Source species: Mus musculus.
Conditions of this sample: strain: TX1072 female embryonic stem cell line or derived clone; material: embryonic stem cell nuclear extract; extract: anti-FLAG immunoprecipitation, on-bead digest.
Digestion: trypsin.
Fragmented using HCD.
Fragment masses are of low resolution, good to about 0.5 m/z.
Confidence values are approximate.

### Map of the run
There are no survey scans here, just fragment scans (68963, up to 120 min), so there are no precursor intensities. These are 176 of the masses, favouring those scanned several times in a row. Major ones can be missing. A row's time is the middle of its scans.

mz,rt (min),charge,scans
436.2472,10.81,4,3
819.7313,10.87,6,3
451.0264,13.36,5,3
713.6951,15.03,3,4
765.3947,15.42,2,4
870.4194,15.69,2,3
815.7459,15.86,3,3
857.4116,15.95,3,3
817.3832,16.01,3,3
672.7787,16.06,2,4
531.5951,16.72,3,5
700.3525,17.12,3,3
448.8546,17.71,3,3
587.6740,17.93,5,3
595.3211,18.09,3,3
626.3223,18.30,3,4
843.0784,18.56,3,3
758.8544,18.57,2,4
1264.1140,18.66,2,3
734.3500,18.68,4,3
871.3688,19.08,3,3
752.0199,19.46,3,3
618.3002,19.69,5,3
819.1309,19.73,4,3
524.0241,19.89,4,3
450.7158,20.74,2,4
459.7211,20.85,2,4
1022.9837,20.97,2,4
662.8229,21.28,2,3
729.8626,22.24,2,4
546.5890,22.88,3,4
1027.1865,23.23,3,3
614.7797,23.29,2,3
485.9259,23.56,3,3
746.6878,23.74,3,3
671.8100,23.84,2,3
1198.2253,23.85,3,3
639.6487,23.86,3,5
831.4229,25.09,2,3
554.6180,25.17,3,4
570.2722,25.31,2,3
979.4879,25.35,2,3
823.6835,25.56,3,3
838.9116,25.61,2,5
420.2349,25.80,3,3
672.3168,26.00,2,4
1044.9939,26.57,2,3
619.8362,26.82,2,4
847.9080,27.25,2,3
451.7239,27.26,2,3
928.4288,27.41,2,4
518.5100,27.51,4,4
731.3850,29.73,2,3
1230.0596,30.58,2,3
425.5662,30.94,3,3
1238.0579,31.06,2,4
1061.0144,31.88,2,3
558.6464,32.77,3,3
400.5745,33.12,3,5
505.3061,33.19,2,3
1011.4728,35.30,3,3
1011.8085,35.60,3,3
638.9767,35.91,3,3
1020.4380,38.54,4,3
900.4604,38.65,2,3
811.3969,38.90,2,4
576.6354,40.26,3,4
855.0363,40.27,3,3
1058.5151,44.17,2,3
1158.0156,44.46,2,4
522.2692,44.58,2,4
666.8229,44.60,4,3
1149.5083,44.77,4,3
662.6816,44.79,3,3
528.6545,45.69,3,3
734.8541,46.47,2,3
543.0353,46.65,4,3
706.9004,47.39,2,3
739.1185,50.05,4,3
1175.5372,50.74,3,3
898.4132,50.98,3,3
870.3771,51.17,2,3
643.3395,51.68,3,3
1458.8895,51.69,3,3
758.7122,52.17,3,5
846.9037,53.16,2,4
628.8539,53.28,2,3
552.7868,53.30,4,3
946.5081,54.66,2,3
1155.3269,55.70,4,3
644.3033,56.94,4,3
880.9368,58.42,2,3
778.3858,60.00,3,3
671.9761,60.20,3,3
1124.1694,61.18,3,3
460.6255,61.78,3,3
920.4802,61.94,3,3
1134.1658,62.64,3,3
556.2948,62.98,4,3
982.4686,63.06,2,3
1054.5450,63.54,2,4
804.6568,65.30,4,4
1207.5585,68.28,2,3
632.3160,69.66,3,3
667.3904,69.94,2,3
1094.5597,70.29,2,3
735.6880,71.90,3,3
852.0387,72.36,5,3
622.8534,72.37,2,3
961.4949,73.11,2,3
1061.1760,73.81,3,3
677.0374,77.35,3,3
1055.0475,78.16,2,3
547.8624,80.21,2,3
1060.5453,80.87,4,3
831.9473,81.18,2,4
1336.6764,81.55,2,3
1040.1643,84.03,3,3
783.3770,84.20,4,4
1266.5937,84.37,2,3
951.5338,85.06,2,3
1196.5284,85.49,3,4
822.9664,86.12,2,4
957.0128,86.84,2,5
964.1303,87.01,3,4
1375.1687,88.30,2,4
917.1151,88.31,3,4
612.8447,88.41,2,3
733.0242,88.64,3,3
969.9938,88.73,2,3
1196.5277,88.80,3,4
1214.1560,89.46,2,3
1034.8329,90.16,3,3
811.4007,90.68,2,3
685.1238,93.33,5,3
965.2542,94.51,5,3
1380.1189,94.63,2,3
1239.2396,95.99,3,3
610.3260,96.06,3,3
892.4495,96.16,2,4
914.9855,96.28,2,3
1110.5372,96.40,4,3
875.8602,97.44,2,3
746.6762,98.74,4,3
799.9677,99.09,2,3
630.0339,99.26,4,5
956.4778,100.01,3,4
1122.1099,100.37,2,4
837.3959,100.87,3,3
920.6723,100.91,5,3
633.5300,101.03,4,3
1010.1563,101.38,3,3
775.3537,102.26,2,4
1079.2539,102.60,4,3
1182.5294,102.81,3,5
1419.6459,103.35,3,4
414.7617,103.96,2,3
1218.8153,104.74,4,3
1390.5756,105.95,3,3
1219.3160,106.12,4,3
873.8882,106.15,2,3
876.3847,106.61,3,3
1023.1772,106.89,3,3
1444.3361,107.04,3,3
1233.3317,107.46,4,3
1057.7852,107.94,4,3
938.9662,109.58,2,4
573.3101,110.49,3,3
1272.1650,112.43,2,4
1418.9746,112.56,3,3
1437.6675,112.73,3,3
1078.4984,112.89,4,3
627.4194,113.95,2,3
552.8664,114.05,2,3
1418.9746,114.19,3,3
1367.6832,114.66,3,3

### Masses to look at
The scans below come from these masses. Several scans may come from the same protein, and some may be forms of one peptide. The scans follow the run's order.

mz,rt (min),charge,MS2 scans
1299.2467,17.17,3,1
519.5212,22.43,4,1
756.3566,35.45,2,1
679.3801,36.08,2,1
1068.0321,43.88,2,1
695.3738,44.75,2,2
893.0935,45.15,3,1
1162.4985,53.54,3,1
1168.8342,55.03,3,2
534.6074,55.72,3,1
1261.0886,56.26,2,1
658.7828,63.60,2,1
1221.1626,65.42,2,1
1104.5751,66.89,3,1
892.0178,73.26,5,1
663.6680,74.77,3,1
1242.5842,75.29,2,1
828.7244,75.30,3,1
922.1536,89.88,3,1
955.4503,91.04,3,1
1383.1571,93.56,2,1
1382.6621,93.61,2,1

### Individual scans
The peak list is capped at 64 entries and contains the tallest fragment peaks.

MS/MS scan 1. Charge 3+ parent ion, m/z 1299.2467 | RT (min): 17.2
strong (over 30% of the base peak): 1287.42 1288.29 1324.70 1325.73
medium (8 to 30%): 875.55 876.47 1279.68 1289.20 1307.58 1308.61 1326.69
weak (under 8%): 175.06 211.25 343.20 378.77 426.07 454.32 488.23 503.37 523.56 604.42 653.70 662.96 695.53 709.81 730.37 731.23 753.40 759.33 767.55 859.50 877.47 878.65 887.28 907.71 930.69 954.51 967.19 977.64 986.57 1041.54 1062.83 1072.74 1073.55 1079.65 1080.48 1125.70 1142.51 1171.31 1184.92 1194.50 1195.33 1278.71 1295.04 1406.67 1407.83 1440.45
Top hit: none found

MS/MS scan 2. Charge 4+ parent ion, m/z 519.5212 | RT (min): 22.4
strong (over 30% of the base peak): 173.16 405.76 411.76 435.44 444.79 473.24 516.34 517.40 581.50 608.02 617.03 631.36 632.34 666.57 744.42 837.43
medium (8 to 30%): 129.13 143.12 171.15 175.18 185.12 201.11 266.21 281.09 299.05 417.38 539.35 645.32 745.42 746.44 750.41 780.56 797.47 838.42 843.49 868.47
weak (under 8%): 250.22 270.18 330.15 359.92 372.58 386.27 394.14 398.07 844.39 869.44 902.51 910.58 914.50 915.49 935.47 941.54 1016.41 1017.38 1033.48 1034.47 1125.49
Top hit: YSPPDCTPAQTVAVIIPFR
Est. probability: 90%
Source protein: Beta-1,4-galactosyltransferase 2 (B4galt2, Q9Z2Y2)
Annotated peaks:
* 175.18 = y1
* 330.15 = b3-H2O
* 372.58 = y6^2
* 581.50 = b11^2
* 608.02 = y11^2
* 645.32 = y5
* 666.57 = b13^2
* 744.42 = y6
* 745.42 = y6 isotope
* 797.47 = y7-H2O
* 868.47 = b17-H2O^2
* 914.50 = y8
* 915.49 = y8 isotope

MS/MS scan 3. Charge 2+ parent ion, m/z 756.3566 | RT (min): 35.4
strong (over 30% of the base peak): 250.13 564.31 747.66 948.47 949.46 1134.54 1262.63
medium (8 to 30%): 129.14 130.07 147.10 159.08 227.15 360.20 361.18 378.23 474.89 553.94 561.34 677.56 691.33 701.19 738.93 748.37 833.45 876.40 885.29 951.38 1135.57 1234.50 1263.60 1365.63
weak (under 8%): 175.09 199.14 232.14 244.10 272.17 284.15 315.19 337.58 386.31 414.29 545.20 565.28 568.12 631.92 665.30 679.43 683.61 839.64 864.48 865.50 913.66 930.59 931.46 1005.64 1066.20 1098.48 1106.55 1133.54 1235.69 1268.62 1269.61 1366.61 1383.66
Top hit: SRGLFSANDWQCK
Est. probability: 99%
Source protein: Zinc finger Ran-binding domain-containing protein 2 (Zranb2, Q9R020)
Annotated peaks:
* 129.14 = y1-H2O
* 147.10 = y1
* 159.08 = imm(W)
* 227.15 = b2-NH3
* 232.14 = y2-H2O
* 244.10 = b2
* 250.13 = y2
* 284.15 = b3-NH3
* 360.20 = y3-H2O
* 361.18 = y3-NH3
* 378.23 = y3
* 386.31 = a4
* 414.29 = b4
* 474.89 = b9^2
* 561.34 = b5
* 564.31 = y4
* 565.28 = y4 isotope
* 631.92 = b11^2
* 679.43 = y5
* 747.66 = parent-H2O^2
* 833.45 = b8
* 864.48 = y7
* 930.59 = b9-H2O
* 931.46 = b9-NH3
* 948.47 = b9
* 949.46 = b9 isotope
* 951.38 = y8
* 1098.48 = y9
* 1106.55 = a10
* 1134.54 = b10
* 1135.57 = b10 isotope
* 1262.63 = b11
* 1263.60 = b11 isotope
* 1268.62 = y11
* 1269.61 = y11 isotope
* 1365.63 = b12
* 1366.61 = b12 isotope

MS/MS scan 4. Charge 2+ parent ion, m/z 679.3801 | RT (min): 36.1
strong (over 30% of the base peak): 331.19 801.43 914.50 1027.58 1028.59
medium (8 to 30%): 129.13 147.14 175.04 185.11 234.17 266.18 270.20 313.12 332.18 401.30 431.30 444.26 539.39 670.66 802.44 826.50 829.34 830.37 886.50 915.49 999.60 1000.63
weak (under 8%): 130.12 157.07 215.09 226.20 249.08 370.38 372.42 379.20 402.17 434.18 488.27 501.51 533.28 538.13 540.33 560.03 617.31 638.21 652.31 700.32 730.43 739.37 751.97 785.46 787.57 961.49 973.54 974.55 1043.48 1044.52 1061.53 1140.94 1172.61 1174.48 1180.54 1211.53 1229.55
Top hit: RVCEEIAIIPSK
Est. probability: 99%
Source protein: Small ribosomal subunit protein eS17 (Rps17, P63276)
Annotated peaks:
* 129.13 = a1 or y1-H2O
* 147.14 = y1
* 234.17 = y2
* 313.12 = y3-H2O
* 331.19 = y3 or a3
* 401.30 = b7^2
* 444.26 = y4
* 488.27 = b4
* 539.39 = y5-H2O
* 617.31 = b5
* 670.66 = parent-H2O^2
* 730.43 = b6
* 801.43 = b7
* 802.44 = b7 isotope
* 886.50 = a8
* 914.50 = b8
* 915.49 = b8 isotope
* 999.60 = y9
* 1000.63 = y9 isotope
* 1027.58 = b9
* 1028.59 = b9 isotope
* 1211.53 = b11

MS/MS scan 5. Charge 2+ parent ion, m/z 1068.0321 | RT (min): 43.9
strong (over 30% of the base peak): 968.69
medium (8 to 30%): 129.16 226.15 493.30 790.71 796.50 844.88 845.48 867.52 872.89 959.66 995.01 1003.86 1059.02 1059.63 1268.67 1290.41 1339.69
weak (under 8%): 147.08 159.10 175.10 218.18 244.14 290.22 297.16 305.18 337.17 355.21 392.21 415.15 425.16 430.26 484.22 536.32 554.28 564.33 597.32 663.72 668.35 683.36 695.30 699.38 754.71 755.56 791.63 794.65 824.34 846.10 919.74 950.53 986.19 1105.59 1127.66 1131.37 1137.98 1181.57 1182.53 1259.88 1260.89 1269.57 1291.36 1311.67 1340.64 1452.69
Top hit: KAPKEELASDLEEMATSSAK
Est. probability: 99%
Source protein: Nucleolar protein 56 (Nop56, Q9D6Z1)
Annotated peaks:
* 129.16 = y1-H2O
* 147.08 = y1
* 218.18 = y2
* 297.16 = b3
* 305.18 = y3
* 392.21 = y4
* 493.30 = y5
* 536.32 = b5-H2O
* 554.28 = b5
* 564.33 = y6
* 683.36 = b6
* 695.30 = y7
* 796.50 = b7
* 824.34 = y8
* 867.52 = b8
* 959.66 = b18^2 or y18-H2O^2
* 968.69 = y18^2
* 995.01 = b19^2 or y19-H2O^2
* 1003.86 = y19^2
* 1059.02 = parent-H2O^2
* 1181.57 = y11
* 1268.67 = y12
* 1269.57 = y12 isotope
* 1311.67 = b12
* 1339.69 = y13
* 1340.64 = y13 isotope
* 1452.69 = y14

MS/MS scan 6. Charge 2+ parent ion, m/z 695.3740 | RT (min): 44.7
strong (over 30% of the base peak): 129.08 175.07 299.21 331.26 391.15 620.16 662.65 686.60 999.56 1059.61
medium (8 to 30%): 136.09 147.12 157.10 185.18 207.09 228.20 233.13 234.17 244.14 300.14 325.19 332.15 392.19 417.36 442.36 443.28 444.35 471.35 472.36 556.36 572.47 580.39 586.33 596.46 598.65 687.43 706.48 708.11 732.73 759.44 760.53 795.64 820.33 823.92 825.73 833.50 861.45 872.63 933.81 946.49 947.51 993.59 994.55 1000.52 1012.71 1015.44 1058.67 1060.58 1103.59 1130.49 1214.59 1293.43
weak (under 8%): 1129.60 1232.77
Against scan 4, this peptide measures about 31.99 Da heavier. Recurring here: that scan's y1, y2, y4 and y9. Moved by the same mass, divided by the ion's charge: that scan's b7 to 833.50, b7^2 to 417.36, b8 to 946.49, b9 to 1059.61.
Top hit: RVC(+31.99)EEIAIIPSK
Est. probability: 50%
Source protein: Small ribosomal subunit protein eS17 (Rps17, P63276), if the peptide is right
Annotated peaks:
* 129.08 = a1
* 147.12 = y1
* 228.20 = a2
* 234.17 = y2
* 331.26 = y3
* 391.15 = b3
* 392.19 = b3 isotope
* 417.36 = b7^2
* 444.35 = y4
* 686.60 = parent-H2O^2
* 833.50 = b7
* 946.49 = b8
* 947.51 = b8 isotope
* 999.56 = y9
* 1000.52 = y9 isotope
* 1059.61 = b9
* 1060.58 = b9 isotope

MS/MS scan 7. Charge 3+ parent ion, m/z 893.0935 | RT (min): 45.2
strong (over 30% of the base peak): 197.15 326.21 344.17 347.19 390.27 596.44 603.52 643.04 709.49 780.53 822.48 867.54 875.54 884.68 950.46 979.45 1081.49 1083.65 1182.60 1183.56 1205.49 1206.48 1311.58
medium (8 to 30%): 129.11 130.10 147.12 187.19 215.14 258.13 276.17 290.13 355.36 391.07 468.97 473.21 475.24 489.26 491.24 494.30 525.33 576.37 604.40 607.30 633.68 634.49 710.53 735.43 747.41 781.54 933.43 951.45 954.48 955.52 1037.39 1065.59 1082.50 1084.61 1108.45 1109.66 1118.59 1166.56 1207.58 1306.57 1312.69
Top hit: RLAALALASSENSSTPEECEEVNEK
Est. probability: 99%
Source protein: Nucleolar protein 56 (Nop56, Q9D6Z1)
Annotated peaks:
* 129.11 = a1 or y1-H2O
* 147.12 = y1
* 258.13 = y2-H2O
* 276.17 = y2
* 355.36 = b7^2
* 390.27 = y3
* 489.26 = y4
* 525.33 = b5
* 596.44 = b6
* 603.52 = y10^2
* 643.04 = b13^2
* 709.49 = b7
* 710.53 = b7 isotope
* 747.41 = y6
* 780.53 = b8
* 781.54 = b8 isotope
* 867.54 = b9
* 954.48 = b10
* 979.45 = y8
* 1065.59 = b11-H2O
* 1083.65 = b11
* 1084.61 = b11 isotope
* 1108.45 = y9
* 1205.49 = y10
* 1206.48 = y10 isotope
* 1306.57 = y11

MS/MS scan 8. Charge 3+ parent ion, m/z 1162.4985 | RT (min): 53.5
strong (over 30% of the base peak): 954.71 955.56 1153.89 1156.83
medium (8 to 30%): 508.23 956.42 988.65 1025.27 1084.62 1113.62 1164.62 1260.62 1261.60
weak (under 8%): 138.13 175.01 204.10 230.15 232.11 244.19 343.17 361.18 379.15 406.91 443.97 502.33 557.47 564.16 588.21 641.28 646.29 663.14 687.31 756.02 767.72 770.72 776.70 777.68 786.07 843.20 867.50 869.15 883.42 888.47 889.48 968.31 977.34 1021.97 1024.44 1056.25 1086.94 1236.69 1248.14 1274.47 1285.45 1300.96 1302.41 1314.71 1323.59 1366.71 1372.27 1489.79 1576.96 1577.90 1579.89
Top hit: not identified

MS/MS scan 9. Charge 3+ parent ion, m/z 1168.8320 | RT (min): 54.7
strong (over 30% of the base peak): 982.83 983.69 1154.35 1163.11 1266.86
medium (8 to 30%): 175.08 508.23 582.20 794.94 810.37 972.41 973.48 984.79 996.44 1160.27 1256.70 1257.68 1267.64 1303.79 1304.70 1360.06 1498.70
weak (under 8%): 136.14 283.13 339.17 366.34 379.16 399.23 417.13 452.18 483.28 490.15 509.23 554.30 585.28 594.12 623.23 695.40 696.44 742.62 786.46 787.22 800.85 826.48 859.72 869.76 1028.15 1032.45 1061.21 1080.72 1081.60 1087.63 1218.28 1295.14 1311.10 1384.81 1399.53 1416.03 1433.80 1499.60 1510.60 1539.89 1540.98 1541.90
Top hit: TGYGGGFNERENVEYIEREESDGEYDEFGR as its M+1 isotope
Est. probability: 30%
Source protein: Zinc finger Ran-binding domain-containing protein 2 (Zranb2, Q9R020), if the peptide is right
Annotated peaks:
* 136.14 = imm(Y)
* 175.08 = y1
* 490.15 = y4-H2O
* 508.23 = y4
* 509.23 = y4 isotope
* 623.23 = y5
* 786.46 = y6
* 794.94 = y13^2
* 972.41 = y8
* 973.48 = y8 isotope
* 1257.68 = b22-H2O^2
* 1266.86 = b22^2
* 1295.14 = b23^2
* 1311.10 = y21^2
* 1360.06 = b24^2
* 1498.70 = b26^2
* 1510.60 = b14

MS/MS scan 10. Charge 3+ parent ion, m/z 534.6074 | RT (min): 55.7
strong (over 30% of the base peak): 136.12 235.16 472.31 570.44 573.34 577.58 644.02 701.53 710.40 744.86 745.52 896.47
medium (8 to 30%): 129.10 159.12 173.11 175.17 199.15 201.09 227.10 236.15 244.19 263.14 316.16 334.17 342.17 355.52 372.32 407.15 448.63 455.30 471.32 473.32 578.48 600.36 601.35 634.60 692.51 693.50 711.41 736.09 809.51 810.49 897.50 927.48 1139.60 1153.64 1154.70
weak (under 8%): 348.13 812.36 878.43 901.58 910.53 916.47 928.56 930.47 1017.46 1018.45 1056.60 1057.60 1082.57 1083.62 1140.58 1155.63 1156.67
Top hit: ISDFGWSVHTPSLR
Est. probability: 99%
Source protein: Aurora kinase C (Aurkc, O88445)
Annotated peaks:
* 159.12 = imm(W)
* 173.11 = a2
* 175.17 = y1
* 201.09 = b2
* 316.16 = b3
* 448.63 = y8^2
* 455.30 = y4-NH3
* 472.31 = y4
* 473.32 = y4 isotope
* 570.44 = y10^2
* 573.34 = y5
* 644.02 = y11^2
* 692.51 = y12-H2O^2 or y6-H2O
* 701.53 = y12^2
* 710.40 = y6
* 711.41 = y6 isotope
* 736.09 = y13-H2O^2
* 744.86 = y13^2
* 809.51 = y7
* 810.49 = y7 isotope
* 878.43 = y8-H2O
* 896.47 = y8
* 897.50 = y8 isotope
* 1082.57 = y9
* 1083.62 = y9 isotope
* 1139.60 = y10
* 1140.58 = y10 isotope

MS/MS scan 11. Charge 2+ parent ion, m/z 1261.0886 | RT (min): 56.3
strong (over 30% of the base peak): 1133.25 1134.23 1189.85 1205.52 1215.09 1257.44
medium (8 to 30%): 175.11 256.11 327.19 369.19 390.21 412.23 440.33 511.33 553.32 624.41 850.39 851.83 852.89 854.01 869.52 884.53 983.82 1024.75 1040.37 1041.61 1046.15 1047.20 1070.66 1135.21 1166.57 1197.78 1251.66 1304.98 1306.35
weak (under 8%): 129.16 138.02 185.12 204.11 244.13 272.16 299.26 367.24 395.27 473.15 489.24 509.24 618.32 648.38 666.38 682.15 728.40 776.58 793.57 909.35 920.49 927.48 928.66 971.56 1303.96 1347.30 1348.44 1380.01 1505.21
Relative to scan 7, the neutral mass is about 156.10 Da lighter. Recurring here: scan 7's y3, y4 and y10. Moved by the same mass: that scan's b5 to 369.19 (b4 here), b6 to 440.33 (b5 here), b7 to 553.32 (b6 here), b8 to 624.41 (b7 here), b11 to 927.48 (b10 here).
Top hit: LAALALASSENSSTPEECEEVNEK
Est. probability: 99%
Source protein: Nucleolar protein 56 (Nop56, Q9D6Z1)
Annotated peaks:
* 129.16 = y1-H2O
* 185.12 = b2
* 256.11 = b3
* 369.19 = b4
* 390.21 = y3
* 412.23 = a5
* 440.33 = b5
* 489.24 = y4
* 553.32 = b6
* 618.32 = y5
* 624.41 = b7
* 850.39 = y7
* 927.48 = b10
* 1041.61 = b11
* 1133.25 = y21^2
* 1205.52 = y10

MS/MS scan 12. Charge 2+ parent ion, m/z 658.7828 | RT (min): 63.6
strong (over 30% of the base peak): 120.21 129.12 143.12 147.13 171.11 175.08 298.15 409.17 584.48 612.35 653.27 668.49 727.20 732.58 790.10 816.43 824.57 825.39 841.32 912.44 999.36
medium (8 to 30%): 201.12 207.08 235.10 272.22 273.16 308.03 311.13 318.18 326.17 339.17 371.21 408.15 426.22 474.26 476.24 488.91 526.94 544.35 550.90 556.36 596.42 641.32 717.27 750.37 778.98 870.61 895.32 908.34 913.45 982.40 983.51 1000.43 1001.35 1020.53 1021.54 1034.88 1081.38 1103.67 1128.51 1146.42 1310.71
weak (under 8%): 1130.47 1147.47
Top hit: GLFSANDWQC(+47.98)K
Est. probability: 90%
Source protein: Zinc finger Ran-binding domain-containing protein 2 (Zranb2, Q9R020)
Annotated peaks:
* 120.21 = imm(F)
* 129.12 = y1-H2O
* 143.12 = a2
* 147.13 = y1
* 171.11 = b2
* 298.15 = y2
* 318.18 = b3
* 408.15 = y3-H2O
* 409.17 = y3-NH3
* 426.22 = y3
* 476.24 = b5
* 612.35 = y4
* 727.20 = y5
* 841.32 = y6
* 895.32 = y7-NH3
* 912.44 = y7
* 913.45 = y7 isotope
* 982.40 = y8-NH3
* 983.51 = y8-NH3 isotope
* 999.36 = y8
* 1000.43 = y8 isotope
* 1128.51 = y9-H2O
* 1146.42 = y9
* 1147.47 = y9 isotope

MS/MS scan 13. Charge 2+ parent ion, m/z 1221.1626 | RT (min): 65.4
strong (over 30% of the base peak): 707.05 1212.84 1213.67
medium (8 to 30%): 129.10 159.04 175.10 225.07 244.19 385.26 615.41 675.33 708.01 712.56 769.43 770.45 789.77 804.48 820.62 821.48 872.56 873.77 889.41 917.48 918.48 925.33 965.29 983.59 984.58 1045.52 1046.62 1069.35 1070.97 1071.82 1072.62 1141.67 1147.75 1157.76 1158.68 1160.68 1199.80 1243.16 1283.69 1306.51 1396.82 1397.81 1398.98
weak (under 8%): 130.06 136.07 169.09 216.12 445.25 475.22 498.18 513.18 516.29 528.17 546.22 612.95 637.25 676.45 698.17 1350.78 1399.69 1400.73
Top hit: KGDSSAEELKLATQLTGPVMPIR
Est. probability: 99%
Source protein: Large ribosomal subunit protein eL13 (Rpl13, P47963)
Annotated peaks:
* 169.09 = b2-NH3
* 175.10 = y1
* 385.26 = y3
* 475.22 = b5
* 498.18 = y4-H2O
* 516.29 = y4
* 528.17 = b6-H2O
* 546.22 = b6
* 615.41 = y5
* 675.33 = b7
* 676.45 = b7 isotope
* 712.56 = y6
* 769.43 = y7
* 770.45 = y7 isotope
* 804.48 = b8
* 889.41 = a9
* 917.48 = b9
* 983.59 = y9
* 984.58 = y9 isotope
* 1045.52 = b10
* 1141.67 = b11-NH3
* 1158.68 = b11
* 1283.69 = y12
* 1396.82 = y13

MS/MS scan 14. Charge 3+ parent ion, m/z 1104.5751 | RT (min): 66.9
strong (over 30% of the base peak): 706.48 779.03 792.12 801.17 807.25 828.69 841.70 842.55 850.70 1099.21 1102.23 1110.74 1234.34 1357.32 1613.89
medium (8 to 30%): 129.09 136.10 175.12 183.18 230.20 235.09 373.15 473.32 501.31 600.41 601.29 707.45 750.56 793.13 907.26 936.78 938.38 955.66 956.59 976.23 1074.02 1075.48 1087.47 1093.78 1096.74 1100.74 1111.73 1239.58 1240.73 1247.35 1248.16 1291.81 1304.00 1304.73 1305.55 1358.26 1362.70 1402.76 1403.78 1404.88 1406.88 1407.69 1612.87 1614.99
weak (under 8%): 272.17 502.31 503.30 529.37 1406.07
Top hit: unassigned

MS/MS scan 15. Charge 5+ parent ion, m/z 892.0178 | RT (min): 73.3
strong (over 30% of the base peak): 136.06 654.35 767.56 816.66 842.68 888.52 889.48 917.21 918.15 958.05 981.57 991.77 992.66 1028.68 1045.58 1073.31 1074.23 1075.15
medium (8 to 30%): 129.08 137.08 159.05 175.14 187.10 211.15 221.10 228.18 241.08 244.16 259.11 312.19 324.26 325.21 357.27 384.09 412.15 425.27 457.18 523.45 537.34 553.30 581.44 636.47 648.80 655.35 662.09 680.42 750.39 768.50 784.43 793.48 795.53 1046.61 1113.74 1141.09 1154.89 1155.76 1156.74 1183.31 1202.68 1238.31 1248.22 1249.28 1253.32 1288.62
Top hit: VKEPLLLPEDDTRDNVFYYGEEGGGEEDQDYDITQLHR as its M+1 isotope
Est. probability: 95%
Source protein: Cadherin-3 (Cdh3, P10287)
Annotated peaks:
* 136.06 = imm(Y)
* 175.14 = y1
* 211.15 = b2-NH3
* 228.18 = b2
* 312.19 = y2
* 357.27 = b3
* 425.27 = y3
* 523.45 = y8^2
* 553.30 = y4
* 636.47 = y5-H2O
* 654.35 = y5
* 655.35 = y5 isotope
* 680.42 = b6
* 750.39 = y6-NH3
* 767.56 = y6
* 768.50 = y6 isotope
* 793.48 = b7
* 917.21 = y16^2
* 918.15 = b16^2
* 981.57 = y17^2
* 991.77 = b17^2
* 1045.58 = y8
* 1046.61 = y8 isotope
* 1073.31 = b18^2
* 1154.89 = b19^2
* 1183.31 = b20^2
* 1288.62 = y10

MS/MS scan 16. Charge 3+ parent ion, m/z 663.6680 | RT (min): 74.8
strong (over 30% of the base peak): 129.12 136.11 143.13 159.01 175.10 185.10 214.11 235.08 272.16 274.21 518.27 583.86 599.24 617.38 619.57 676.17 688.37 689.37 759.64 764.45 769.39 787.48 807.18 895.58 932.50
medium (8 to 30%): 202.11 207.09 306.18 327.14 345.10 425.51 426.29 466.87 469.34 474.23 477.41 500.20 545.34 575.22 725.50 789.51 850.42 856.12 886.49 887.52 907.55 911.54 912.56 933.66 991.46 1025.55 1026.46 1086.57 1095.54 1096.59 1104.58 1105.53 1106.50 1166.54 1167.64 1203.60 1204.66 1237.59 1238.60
Top hit: AAAYYVLAAYYSHLEGAR
Est. probability: 99%
Source protein: Nucleolar pre-ribosomal-associated protein 1 (Urb1, Q571H0)
Annotated peaks:
* 136.11 = imm(Y)
* 143.13 = b2
* 175.10 = y1
* 214.11 = b3
* 466.87 = y8^2
* 545.34 = y5
* 583.86 = y10^2
* 619.57 = y11^2
* 676.17 = y12^2
* 725.50 = y13^2
* 769.39 = y7
* 807.18 = y14^2
* 932.50 = y8
* 933.66 = y8 isotope
* 1095.54 = y9
* 1096.59 = y9 isotope
* 1166.54 = y10
* 1167.64 = y10 isotope
* 1237.59 = y11
* 1238.60 = y11 isotope

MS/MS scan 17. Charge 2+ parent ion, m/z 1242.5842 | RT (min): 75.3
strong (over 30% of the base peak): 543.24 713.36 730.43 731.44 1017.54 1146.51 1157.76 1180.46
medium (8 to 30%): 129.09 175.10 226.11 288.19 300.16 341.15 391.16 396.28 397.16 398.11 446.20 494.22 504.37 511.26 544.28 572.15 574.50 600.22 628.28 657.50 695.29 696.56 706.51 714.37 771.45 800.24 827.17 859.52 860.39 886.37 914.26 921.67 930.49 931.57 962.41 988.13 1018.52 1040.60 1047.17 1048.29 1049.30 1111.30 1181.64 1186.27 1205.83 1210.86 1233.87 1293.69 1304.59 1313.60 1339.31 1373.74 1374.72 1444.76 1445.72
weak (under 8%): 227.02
Top hit: LGPQDSDPTEANLESAEPELCIR
Est. probability: 99%
Source protein: Inverted formin-2 (Inf2, Q0GNC1)
Annotated peaks:
* 175.10 = y1
* 288.19 = y2
* 391.16 = y3
* 396.28 = b4
* 494.22 = b5-NH3
* 504.37 = y4
* 511.26 = b5
* 695.29 = b7-H2O
* 713.36 = b7
* 730.43 = y6
* 731.44 = y6 isotope
* 859.52 = y7
* 860.39 = y7 isotope
* 886.37 = y16^2
* 930.49 = y8
* 931.57 = y8 isotope
* 1017.54 = y9
* 1018.52 = y9 isotope
* 1040.60 = b10
* 1146.51 = y10
* 1157.76 = y21^2
* 1186.27 = y22^2
* 1233.87 = parent-H2O^2
* 1373.74 = y12
* 1374.72 = y12 isotope
* 1444.76 = y13
* 1445.72 = y13 isotope

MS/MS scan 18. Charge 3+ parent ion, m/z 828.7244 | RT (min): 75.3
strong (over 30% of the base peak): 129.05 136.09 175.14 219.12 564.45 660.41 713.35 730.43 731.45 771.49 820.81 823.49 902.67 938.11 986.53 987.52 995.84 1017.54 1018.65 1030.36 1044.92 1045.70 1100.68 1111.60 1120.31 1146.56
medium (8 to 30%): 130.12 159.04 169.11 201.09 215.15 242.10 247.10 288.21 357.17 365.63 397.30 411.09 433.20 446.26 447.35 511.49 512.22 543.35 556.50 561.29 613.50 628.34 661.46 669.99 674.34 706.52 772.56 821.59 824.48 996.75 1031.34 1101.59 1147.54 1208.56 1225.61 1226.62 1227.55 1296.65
Same neutral mass as scan 17, at another charge and at about the same time. Recurring here: that scan's b7, y1, y2, y6, y9 and y10.
Top hit: LGPQDSDPTEANLESAEPELCIR
Est. probability: 90%
Source protein: Inverted formin-2 (Inf2, Q0GNC1)
Annotated peaks:
* 175.14 = y1
* 288.21 = y2
* 556.50 = b11^2
* 613.50 = b12^2
* 669.99 = b13^2
* 713.35 = b7
* 730.43 = y6
* 731.45 = y6 isotope
* 987.52 = y18^2
* 1017.54 = y9
* 1044.92 = y19^2
* 1111.60 = b11
* 1146.56 = y10
* 1147.54 = y10 isotope
* 1208.56 = b12-NH3
* 1225.61 = b12

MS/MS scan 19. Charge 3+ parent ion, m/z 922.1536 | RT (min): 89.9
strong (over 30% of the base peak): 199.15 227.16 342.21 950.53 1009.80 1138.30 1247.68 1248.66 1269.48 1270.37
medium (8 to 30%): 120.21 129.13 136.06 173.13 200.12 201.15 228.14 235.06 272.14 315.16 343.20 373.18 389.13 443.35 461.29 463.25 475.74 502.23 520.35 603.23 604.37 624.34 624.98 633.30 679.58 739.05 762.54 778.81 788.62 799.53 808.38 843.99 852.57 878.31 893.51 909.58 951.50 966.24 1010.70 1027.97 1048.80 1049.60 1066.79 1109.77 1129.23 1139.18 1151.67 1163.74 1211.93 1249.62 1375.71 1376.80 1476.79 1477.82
Top hit: LLDFGSLSNLQVTQPTVGMNFKTPR as its M+1 isotope
Est. probability: 60%
Not ruled out: LLDFGSLSNLQ(+0.98)VTQPTVGMNFKTPR (confidence 15%); LLDFGSLSN(+0.98)LQVTQPTVGMNFKTPR (confidence 10%)
Source protein: Small ribosomal subunit protein eS17 (Rps17, P63276)
Annotated peaks for the first candidate:
* 120.21 = imm(F)
* 199.15 = a2
* 227.16 = b2
* 272.14 = y2
* 342.21 = b3
* 373.18 = y3
* 461.29 = a4
* 475.74 = y8^2
* 624.34 = y11^2
* 633.30 = b6
* 739.05 = y13^2
* 762.54 = y6
* 788.62 = y14^2
* 808.38 = y22^3
* 852.57 = y15^2
* 893.51 = y7
* 950.53 = y8
* 951.50 = y8 isotope
* 966.24 = y17^2
* 1009.80 = y18^2
* 1049.60 = y9
* 1109.77 = y20^2
* 1129.23 = y21-H2O^2
* 1138.30 = y21^2
* 1211.93 = y22^2
* 1247.68 = y11
* 1248.66 = y11 isotope
* 1269.48 = y23^2
* 1375.71 = y12
* 1376.80 = y12 isotope
* 1476.79 = y13
* 1477.82 = y13 isotope

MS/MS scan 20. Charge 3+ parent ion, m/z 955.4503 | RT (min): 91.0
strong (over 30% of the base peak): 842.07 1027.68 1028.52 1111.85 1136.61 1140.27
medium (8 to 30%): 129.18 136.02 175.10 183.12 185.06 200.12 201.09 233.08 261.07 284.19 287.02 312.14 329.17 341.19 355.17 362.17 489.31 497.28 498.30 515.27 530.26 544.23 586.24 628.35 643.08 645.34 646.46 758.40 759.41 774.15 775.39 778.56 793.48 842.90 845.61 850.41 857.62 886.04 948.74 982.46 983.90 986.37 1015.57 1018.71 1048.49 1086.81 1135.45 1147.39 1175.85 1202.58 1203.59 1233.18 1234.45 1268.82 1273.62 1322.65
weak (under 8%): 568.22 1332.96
Top hit: AQEADAGPAPWASGPNAACELVLTTMHR
Est. probability: 99%
Source protein: Rab11 family-interacting protein 5 (Rab11fip5, Q6ZQ33)
Annotated peaks:
* 175.10 = y1
* 183.12 = b2-NH3
* 200.12 = b2
* 312.14 = y2
* 329.17 = b3
* 497.28 = b5-H2O
* 515.27 = b5
* 544.23 = y4
* 568.22 = b6-H2O
* 586.24 = b6
* 645.34 = y5
* 646.46 = y5 isotope
* 758.40 = y6
* 759.41 = y6 isotope
* 778.56 = y14^2
* 850.41 = y16^2
* 886.04 = y17^2
* 1027.68 = y19^2
* 1111.85 = y21^2
* 1140.27 = y22^2
* 1175.85 = y23^2
* 1202.58 = y10
* 1203.59 = y10 isotope
* 1233.18 = y24^2
* 1268.82 = y25^2
* 1273.62 = y11
* 1332.96 = y26^2

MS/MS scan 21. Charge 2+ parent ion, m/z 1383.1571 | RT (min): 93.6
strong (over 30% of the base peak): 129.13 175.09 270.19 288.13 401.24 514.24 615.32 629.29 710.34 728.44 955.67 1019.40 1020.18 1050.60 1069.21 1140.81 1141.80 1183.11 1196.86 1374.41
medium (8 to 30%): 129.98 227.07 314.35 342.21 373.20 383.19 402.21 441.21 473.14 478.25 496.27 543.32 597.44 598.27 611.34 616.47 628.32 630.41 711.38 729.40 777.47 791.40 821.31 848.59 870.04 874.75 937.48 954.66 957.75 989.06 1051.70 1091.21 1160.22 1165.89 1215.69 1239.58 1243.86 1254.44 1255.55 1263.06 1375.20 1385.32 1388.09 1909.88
Top hit: unassigned

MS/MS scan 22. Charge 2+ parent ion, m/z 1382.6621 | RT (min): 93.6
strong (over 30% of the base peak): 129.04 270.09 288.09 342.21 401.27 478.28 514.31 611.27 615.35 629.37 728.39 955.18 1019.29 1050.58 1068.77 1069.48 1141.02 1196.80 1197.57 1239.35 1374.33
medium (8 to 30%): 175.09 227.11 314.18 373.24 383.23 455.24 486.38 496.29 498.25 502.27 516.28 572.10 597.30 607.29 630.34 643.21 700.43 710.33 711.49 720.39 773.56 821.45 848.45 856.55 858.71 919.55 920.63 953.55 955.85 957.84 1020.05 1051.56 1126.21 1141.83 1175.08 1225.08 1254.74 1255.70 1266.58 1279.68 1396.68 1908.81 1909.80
Top hit: SSILLDVKPWDDETDMAQLETCVR
Est. probability: 99%
Source protein: Elongation factor 1-delta (Eef1d, P57776)
Annotated peaks:
* 175.09 = b2 or y1
* 270.09 = b3-H2O
* 288.09 = b3
* 373.24 = a4
* 383.23 = b4-H2O
* 401.27 = b4
* 478.28 = y4
* 486.38 = a5
* 496.29 = b5-H2O
* 514.31 = b5
* 607.29 = y5
* 611.27 = b6-H2O
* 629.37 = b6
* 630.34 = b6 isotope
* 700.43 = a7
* 710.33 = b7-H2O
* 720.39 = y6
* 728.39 = b7
* 848.45 = y7
* 856.55 = b8
* 919.55 = y8
* 953.55 = b9
* 955.18 = y16^2
* 1019.29 = y17^2
* 1050.58 = y9
* 1051.56 = y9 isotope
* 1068.77 = y18^2
* 1126.21 = y19^2
* 1239.35 = y21^2
* 1254.74 = b11
* 1255.70 = b11 isotope
* 1266.58 = y11
* 1908.81 = y16
* 1909.80 = y16 isotope

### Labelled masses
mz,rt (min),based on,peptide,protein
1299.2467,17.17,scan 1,no label,-
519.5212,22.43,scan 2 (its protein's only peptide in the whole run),YSPPDCTPAQTVAVIIPFR,B4galt2 (rests on one peptide)
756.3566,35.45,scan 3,SRGLFSANDWQCK,Zranb2
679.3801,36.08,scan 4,RVCEEIAIIPSK,Rps17
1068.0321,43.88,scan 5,KAPKEELASDLEEMATSSAK,Nop56
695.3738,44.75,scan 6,RVC(+31.99)EEIAIIPSK (uncertain),"Rps17, if the peptide is right"
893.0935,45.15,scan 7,RLAALALASSENSSTPEECEEVNEK,Nop56
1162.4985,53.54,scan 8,no label,-
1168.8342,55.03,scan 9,TGYGGGFNERENVEYIEREESDGEYDEFGR as its M+1 isotope (only a guess),"Zranb2, if the peptide is right"
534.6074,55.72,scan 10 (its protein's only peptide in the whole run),ISDFGWSVHTPSLR,Aurkc (rests on one peptide)
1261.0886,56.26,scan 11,LAALALASSENSSTPEECEEVNEK,Nop56
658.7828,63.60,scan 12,GLFSANDWQC(+47.98)K,Zranb2
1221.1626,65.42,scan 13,KGDSSAEELKLATQLTGPVMPIR,Rpl13
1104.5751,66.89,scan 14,no label,-
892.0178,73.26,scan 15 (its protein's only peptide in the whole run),VKEPLLLPEDDTRDNVFYYGEEGGGEEDQDYDITQLHR as its M+1 isotope,Cdh3 (rests on one peptide)
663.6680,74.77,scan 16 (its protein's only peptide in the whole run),AAAYYVLAAYYSHLEGAR,Urb1 (rests on one peptide)
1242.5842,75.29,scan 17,LGPQDSDPTEANLESAEPELCIR,Inf2
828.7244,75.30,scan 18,LGPQDSDPTEANLESAEPELCIR,Inf2
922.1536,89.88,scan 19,LLDFGSLSNLQVTQPTVGMNFKTPR as its M+1 isotope (modification uncertain),Rps17
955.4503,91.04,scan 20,AQEADAGPAPWASGPNAACELVLTTMHR,Rab11fip5
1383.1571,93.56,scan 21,no label,-
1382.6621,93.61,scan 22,SSILLDVKPWDDETDMAQLETCVR,Eef1d

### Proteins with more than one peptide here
- Scans 3 and 12: 2 peptides of Zinc finger Ran-binding domain-containing protein 2 (Zranb2, Q9R020). These scans cover residues 60-72 of its 330 residues. Scan 9 may belong here too.
- Scans 4 and 19: 2 peptides of Small ribosomal subunit protein eS17 (Rps17, P63276). These scans cover residues 33-44 and 108-132 of its 135 residues. Scan 6 may belong here too.
- Scans 5, 7 and 11: 3 peptides of Nucleolar protein 56 (Nop56, Q9D6Z1). These scans cover residues 453-477 and 505-524 of its 580 residues.